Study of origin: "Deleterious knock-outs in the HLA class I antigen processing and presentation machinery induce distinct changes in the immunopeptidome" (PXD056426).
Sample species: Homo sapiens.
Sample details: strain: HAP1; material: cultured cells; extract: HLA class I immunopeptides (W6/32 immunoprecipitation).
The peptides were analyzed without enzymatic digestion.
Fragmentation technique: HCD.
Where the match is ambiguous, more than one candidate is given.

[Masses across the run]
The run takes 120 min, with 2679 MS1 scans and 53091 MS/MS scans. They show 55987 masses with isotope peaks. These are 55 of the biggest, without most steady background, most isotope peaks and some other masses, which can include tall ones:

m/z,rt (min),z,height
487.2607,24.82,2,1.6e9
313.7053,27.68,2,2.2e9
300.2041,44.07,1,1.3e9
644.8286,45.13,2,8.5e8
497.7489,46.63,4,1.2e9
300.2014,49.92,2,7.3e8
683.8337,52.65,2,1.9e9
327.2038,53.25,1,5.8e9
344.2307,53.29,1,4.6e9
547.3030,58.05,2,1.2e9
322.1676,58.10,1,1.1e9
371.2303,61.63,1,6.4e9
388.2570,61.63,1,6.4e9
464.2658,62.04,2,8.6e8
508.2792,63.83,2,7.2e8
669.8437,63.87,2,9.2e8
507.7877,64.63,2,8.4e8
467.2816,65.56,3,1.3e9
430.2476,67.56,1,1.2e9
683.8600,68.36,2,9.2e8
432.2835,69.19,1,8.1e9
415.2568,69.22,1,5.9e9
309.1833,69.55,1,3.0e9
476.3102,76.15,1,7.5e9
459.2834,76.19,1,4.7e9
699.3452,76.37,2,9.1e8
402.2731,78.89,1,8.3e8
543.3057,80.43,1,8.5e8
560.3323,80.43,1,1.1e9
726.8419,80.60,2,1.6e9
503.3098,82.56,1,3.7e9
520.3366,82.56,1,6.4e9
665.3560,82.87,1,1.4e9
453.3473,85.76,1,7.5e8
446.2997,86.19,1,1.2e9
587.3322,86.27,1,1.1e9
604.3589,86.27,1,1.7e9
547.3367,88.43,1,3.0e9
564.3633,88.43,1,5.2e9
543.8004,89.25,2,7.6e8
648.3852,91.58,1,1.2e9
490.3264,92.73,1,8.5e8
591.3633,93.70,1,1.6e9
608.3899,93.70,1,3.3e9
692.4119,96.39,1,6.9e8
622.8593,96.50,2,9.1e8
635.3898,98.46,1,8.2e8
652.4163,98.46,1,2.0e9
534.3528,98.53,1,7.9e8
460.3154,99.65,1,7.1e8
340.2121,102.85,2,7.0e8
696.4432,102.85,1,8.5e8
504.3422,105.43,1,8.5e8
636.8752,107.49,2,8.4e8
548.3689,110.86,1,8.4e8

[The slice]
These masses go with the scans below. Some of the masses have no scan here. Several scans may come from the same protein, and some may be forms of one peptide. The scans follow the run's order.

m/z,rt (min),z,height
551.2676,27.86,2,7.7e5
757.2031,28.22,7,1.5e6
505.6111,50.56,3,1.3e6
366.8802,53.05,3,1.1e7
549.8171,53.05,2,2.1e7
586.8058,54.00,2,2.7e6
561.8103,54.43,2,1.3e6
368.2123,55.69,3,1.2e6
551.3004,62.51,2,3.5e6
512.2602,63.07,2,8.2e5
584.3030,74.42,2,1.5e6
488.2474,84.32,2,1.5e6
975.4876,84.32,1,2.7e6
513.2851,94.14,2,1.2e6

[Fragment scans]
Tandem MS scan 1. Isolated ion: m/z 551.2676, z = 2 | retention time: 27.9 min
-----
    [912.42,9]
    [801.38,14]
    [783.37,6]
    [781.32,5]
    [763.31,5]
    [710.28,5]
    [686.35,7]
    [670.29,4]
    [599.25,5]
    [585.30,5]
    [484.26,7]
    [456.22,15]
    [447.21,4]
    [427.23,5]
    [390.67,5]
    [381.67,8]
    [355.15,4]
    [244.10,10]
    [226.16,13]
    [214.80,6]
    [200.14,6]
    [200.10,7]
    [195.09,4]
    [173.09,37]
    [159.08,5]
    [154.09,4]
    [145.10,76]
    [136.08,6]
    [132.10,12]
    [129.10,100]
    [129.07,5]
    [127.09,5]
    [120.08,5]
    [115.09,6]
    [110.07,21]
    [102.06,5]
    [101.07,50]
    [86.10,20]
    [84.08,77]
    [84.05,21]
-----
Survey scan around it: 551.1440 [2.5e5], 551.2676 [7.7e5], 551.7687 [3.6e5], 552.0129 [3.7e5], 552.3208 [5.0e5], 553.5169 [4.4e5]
Top hit: TAQDTTGHSAL
Estimated confidence: 0.99
From: Ankycorbin (RAI14, Q9P0K7)
Interpreted peaks: {"y1": 132.10, "y4": 427.23, "y5": 484.26, "y6": 585.30, "y7": 686.35, "y8": 801.38, "b2": 173.09, "y8-H2O": 783.37, "y9-NH3": 912.42, "y9-H2O++": 456.22, "a2": 145.10, "imm. Q-NH3": 84.05, "imm. L/I": 86.10, "imm. Q": 101.07, "imm. H": 110.07}

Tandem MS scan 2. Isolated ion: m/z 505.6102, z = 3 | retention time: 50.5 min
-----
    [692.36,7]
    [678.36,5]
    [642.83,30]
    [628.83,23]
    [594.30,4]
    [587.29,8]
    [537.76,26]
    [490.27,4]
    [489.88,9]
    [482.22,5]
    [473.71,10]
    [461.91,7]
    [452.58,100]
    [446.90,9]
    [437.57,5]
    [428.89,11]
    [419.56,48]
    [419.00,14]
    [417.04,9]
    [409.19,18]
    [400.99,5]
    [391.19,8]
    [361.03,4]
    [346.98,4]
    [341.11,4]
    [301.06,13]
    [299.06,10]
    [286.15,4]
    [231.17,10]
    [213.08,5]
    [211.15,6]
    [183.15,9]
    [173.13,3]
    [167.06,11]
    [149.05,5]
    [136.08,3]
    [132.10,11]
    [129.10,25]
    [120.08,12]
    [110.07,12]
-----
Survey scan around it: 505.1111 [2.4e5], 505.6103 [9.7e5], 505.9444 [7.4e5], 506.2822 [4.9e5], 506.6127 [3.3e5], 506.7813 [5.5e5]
Top hit: REMREDEKPLVL
Estimated confidence: 0.99
From: Probable N-acetyltransferase 14 (NAT14, Q8WUY8)
Interpreted peaks: {"y1": 132.10, "y2": 231.17, "b2": 286.15, "b6++": 409.19, "b7++": 473.71, "b8++": 537.76, "b10++": 642.83, "b11++": 692.36}

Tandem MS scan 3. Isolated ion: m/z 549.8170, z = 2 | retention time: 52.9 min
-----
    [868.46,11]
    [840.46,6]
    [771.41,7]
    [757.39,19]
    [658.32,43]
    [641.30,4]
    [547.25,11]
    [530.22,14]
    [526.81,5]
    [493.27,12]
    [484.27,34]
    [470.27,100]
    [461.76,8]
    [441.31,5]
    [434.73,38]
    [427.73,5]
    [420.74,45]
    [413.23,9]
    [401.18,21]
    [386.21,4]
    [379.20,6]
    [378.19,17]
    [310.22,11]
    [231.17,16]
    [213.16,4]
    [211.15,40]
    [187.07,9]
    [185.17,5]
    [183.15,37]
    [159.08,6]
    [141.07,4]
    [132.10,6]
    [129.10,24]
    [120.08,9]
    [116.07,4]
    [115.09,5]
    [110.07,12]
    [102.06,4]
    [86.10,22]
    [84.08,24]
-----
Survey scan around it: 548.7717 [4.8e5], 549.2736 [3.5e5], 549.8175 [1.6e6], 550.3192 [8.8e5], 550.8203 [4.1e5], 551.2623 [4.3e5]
Against scan 2, the neutral mass is about 416.19 Da lighter. Shared peaks include scan 2's y1 and y2. Shifted by that mass, divided by the ion's charge: that scan's b10++ to 434.73 (b7++ here), b11++ to 484.27 (b8++ here).
Top hit: REDEKPLVL
Estimated confidence: 0.99
From: Probable N-acetyltransferase 14 (NAT14, Q8WUY8)
Interpreted peaks: {"y1": 132.10, "y2": 231.17, "y4": 441.31, "b3": 401.18, "b4": 530.22, "b5": 658.32, "b6++": 378.19, "b7": 868.46, "b7++": 434.73, "b8++": 484.27, "y2-H2O": 213.16, "b5-NH3": 641.30, "a7": 840.46, "PLV internal": 310.22, "imm. K-NH3": 84.08, "imm. L/I": 86.10, "imm. E": 102.06}

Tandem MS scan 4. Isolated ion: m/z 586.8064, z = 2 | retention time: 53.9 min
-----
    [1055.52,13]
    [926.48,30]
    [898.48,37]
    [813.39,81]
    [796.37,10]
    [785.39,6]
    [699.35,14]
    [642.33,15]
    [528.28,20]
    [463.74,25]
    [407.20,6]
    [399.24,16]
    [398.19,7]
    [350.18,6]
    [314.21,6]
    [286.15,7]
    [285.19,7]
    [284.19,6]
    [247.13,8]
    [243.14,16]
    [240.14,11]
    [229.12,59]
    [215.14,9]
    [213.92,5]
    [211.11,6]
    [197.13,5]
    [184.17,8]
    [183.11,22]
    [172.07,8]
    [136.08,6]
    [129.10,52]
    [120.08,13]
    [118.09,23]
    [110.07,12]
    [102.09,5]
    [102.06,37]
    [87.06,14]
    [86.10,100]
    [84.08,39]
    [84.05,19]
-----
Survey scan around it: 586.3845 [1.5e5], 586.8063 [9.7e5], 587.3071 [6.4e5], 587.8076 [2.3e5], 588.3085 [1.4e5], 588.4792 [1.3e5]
Top hit: RELENGNLEV
Estimated confidence: 0.99
From: Exosome complex exonuclease RRP44 (DIS3, Q9Y2L1)
Interpreted peaks: {"y1": 118.09, "y2": 247.13, "b2": 286.15, "b3": 399.24, "b4": 528.28, "b5": 642.33, "b6": 699.35, "b6++": 350.18, "b7": 813.39, "b7++": 407.20, "b8": 926.48, "b8++": 463.74, "b9": 1055.52, "y2-H2O": 229.12, "b7-NH3": 796.37, "b7-H2O++": 398.19, "a7": 785.39, "a8": 898.48, "NG internal": 172.07, "EL-CO internal": 215.14, "EL internal": 243.14, "imm. E-H2O": 84.05, "imm. L/I": 86.10, "imm. N": 87.06, "imm. E": 102.06}

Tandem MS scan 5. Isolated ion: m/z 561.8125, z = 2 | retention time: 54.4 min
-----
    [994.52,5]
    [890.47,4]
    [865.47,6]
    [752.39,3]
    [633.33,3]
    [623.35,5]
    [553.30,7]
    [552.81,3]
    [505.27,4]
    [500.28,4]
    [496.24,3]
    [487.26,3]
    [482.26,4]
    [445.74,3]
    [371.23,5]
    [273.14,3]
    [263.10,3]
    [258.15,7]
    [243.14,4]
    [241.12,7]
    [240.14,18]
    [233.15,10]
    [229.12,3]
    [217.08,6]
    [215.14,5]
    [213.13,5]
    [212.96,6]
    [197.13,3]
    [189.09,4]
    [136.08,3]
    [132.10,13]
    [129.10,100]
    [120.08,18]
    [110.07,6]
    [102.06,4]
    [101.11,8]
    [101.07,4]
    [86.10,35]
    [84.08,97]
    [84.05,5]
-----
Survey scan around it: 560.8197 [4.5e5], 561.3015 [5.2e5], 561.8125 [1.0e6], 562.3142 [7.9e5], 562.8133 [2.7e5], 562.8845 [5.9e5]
Top hit: KELEKFDTL
Estimated confidence: 0.99
From: Delayed-rectifier potassium channel regulatory subunit KCNS3 (KCNS3, Q9BQ31)
Interpreted peaks: {"y1": 132.10, "y2": 233.15, "y5": 623.35, "y6": 752.39, "y7": 865.47, "y8": 994.52, "b2": 258.15, "b3": 371.23, "b4": 500.28, "b7": 890.47, "b7++": 445.74, "y2-H2O": 215.14, "b2-H2O": 240.14, "b2-NH3": 241.12, "b4-H2O": 482.26, "b8-H2O++": 487.26, "a1": 101.11, "precursor-H2O++": 552.81, "precursor-NH3++": 553.30, "DT-CO internal": 189.09, "DT internal": 217.08, "EL internal": 243.14, "FD internal": 263.10, "imm. E-H2O": 84.05, "imm. K-NH3": 84.08, "imm. L/I": 86.10, "imm. E": 102.06, "imm. F": 120.08}

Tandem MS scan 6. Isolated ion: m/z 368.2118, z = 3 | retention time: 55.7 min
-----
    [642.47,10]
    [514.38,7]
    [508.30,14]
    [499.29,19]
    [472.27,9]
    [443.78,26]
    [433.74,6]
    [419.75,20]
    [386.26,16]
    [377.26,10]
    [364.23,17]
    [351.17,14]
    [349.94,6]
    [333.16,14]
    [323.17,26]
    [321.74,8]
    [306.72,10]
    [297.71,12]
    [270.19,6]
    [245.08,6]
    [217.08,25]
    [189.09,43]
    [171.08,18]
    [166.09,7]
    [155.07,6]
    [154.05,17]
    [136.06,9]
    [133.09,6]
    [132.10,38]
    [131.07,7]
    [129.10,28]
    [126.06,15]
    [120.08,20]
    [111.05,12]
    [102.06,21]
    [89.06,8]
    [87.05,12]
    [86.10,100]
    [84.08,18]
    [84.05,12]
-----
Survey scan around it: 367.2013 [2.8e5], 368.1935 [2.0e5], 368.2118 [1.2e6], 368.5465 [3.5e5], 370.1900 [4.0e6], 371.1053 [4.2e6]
Top hit: SEDEKRLLL
Estimated confidence: 0.99
From: 3-phosphoinositide-dependent protein kinase 1 (PDPK1, O15530)
Interpreted peaks: {"y1": 132.10, "y4": 514.38, "y5": 642.47, "y5++": 321.74, "y6++": 386.26, "y7++": 443.78, "y8++": 508.30, "b2": 217.08, "y6-H2O++": 377.26, "y8-H2O++": 499.29, "a2": 189.09, "ED internal": 245.08, "RL internal": 270.19, "imm. E-H2O": 84.05, "imm. K-NH3": 84.08, "imm. L/I": 86.10, "imm. E": 102.06}

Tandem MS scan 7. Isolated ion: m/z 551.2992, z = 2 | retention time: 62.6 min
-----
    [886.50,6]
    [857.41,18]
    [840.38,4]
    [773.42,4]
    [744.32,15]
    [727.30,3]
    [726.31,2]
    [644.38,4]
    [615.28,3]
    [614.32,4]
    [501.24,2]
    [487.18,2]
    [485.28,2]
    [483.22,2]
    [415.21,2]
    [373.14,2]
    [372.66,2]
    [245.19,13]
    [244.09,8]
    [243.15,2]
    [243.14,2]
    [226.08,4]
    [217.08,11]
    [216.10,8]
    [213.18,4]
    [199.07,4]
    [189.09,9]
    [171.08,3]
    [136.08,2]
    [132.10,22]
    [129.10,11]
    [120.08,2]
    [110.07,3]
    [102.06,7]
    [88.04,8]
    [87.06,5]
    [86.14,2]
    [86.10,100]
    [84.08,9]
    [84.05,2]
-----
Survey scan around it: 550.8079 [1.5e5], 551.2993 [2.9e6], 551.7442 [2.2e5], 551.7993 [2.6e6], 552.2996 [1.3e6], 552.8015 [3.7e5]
Top hit: NEENKEIIL
Estimated confidence: 0.99
From: Exosome complex exonuclease RRP44 (DIS3, Q9Y2L1)
Interpreted peaks: {"y1": 132.10, "y2": 245.19, "b2": 244.09, "b3": 373.14, "b4": 487.18, "b5": 615.28, "b6": 744.32, "b6++": 372.66, "b7": 857.41, "b2-H2O": 226.08, "b6-H2O": 726.31, "b6-NH3": 727.30, "b7-NH3": 840.38, "a1": 87.06, "a2": 216.10, "EI internal": 243.14, "NK internal": 243.15, "NKEI internal": 485.28, "EENK internal": 501.24, "imm. E-H2O": 84.05, "imm. K-NH3": 84.08, "imm. L/I": 86.10, "imm. E": 102.06}

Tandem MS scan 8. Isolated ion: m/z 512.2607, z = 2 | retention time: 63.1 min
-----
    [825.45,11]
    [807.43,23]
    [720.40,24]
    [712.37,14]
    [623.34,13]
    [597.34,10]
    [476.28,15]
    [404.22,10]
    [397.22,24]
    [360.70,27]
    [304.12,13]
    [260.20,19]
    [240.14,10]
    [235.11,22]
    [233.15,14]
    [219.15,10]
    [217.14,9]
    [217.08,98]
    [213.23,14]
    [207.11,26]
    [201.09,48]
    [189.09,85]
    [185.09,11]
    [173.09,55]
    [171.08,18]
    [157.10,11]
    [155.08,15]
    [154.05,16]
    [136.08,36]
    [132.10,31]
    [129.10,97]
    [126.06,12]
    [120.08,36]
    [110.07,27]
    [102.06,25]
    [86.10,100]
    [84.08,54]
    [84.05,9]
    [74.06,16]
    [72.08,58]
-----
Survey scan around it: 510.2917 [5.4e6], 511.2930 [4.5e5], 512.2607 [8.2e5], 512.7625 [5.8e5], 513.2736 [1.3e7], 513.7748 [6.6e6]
Top hit: SESPFSEKL
Estimated confidence: 0.99
From: Zinc finger and SCAN domain-containing protein 20 (ZSCAN20, P17040)
Interpreted peaks: {"y1": 132.10, "y2": 260.20, "y4": 476.28, "y5": 623.34, "y6": 720.40, "y6++": 360.70, "y7": 807.43, "y7++": 404.22, "b2": 217.08, "b3": 304.12, "a2": 189.09, "SP-CO internal": 157.10, "SP internal": 185.09, "FS-CO internal": 207.11, "FS internal": 235.11, "imm. E-H2O": 84.05, "imm. K-NH3": 84.08, "imm. L/I": 86.10, "imm. E": 102.06, "imm. F": 120.08}

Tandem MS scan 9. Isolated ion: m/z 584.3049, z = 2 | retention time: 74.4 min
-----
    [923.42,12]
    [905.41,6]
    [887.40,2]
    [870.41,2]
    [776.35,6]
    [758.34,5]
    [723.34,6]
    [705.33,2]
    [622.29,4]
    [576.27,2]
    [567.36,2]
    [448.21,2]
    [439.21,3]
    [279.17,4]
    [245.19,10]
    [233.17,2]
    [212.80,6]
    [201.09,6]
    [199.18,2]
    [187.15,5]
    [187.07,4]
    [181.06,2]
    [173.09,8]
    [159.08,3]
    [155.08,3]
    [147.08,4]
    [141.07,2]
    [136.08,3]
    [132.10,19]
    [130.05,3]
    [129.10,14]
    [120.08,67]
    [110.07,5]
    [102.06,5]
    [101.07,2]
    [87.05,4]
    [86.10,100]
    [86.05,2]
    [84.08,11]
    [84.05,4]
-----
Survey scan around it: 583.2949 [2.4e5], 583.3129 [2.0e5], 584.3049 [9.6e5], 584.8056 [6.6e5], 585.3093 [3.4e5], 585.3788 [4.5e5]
Top hit: AETKDSGSFLL
Estimated confidence: 0.90
From: Divergent protein kinase domain 2A (DIPK2A, Q8NDZ4)
Interpreted peaks: {"y1": 132.10, "y2": 245.19, "b2": 201.09, "b8": 776.35, "b9": 923.42, "b8-H2O": 758.34, "b9-H2O": 905.41, "a2": 173.09, "imm. E-H2O": 84.05, "imm. K-NH3": 84.08, "imm. L/I": 86.10, "imm. E": 102.06, "imm. F": 120.08}

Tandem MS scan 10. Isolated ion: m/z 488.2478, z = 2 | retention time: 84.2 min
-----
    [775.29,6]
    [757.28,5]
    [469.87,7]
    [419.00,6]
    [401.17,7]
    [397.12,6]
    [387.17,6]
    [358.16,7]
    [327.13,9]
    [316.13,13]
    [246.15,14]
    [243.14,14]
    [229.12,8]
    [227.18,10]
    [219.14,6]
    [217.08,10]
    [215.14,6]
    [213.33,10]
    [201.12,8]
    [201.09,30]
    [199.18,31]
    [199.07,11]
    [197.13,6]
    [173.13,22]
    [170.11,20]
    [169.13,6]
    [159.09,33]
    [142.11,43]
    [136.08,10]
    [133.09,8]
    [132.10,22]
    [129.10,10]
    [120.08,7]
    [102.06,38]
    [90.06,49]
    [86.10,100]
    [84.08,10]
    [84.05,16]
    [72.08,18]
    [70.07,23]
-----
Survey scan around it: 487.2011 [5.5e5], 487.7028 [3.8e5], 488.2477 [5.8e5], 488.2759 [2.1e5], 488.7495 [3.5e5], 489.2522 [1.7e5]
Top hit: LLWEAGSEA
Estimated confidence: 0.90
From: Protocadherin beta-5 (PCDHB5, Q9Y5E4)
Interpreted peaks: {"y1": 90.06, "b2": 227.18, "y2-H2O": 201.09, "a2": 199.18, "WEA internal": 387.17, "imm. E-H2O": 84.05, "imm. L/I": 86.10, "imm. E": 102.06, "imm. W": 159.09}

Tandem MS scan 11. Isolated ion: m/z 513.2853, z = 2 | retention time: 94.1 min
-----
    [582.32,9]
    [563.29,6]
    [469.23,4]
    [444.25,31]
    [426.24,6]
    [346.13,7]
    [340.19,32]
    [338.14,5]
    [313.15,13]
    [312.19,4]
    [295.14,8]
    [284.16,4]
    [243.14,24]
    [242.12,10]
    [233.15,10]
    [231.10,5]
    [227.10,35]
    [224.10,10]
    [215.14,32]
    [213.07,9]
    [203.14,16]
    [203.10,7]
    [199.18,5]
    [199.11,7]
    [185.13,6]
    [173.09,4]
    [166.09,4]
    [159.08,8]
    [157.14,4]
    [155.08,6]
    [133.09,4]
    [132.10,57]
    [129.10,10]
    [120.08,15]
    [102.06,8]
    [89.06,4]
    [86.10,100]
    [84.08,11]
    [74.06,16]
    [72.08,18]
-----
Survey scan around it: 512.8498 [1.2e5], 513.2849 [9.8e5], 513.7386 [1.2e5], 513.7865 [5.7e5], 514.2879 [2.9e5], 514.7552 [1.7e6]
Top hit: LEPELPGSAL
Estimated confidence: 0.99
From: ADP-dependent glucokinase (ADPGK, Q9BRR6)
Interpreted peaks: {"y1": 132.10, "y2": 203.14, "y5": 444.25, "b2": 243.14, "b3": 340.19, "b4": 469.23, "b5": 582.32, "y2-H2O": 185.13, "y5-H2O": 426.24, "a2": 215.14, "a3": 312.19, "PG internal": 155.08, "SA internal": 159.08, "EP-CO internal": 199.11, "PGS-H2O internal": 224.10, "EP internal": 227.10, "PGS internal": 242.12, "PGSA internal": 313.15, "imm. L/I": 86.10, "imm. E": 102.06}

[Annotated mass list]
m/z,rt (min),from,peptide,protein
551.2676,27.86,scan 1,TAQDTTGHSAL,RAI14
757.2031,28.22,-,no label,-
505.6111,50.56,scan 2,REMREDEKPLVL,NAT14
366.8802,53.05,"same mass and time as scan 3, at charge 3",REDEKPLVL,NAT14
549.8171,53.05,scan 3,REDEKPLVL,NAT14
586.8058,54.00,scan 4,RELENGNLEV,DIS3
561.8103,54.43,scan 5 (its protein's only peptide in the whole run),KELEKFDTL,KCNS3 (rests on one peptide)
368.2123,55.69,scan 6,SEDEKRLLL,PDPK1
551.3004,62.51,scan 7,NEENKEIIL,DIS3
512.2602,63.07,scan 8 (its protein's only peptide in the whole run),SESPFSEKL,ZSCAN20 (rests on one peptide)
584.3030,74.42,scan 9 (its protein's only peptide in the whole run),AETKDSGSFLL,DIPK2A (rests on one peptide)
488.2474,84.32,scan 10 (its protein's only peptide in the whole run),LLWEAGSEA,PCDHB5 (rests on one peptide)
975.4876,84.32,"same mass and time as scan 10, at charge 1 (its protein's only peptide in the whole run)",LLWEAGSEA,PCDHB5 (rests on one peptide)
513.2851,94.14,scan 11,LEPELPGSAL,ADPGK

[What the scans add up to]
- Scans 2 and 3: 2 peptides of Probable N-acetyltransferase 14 (NAT14, Q8WUY8). These scans cover residues 9-20 of its 206 residues.
- Scans 4 and 7: 2 peptides of Exosome complex exonuclease RRP44 (DIS3, Q9Y2L1). These scans cover residues 269-277 and 493-502 of its 958 residues.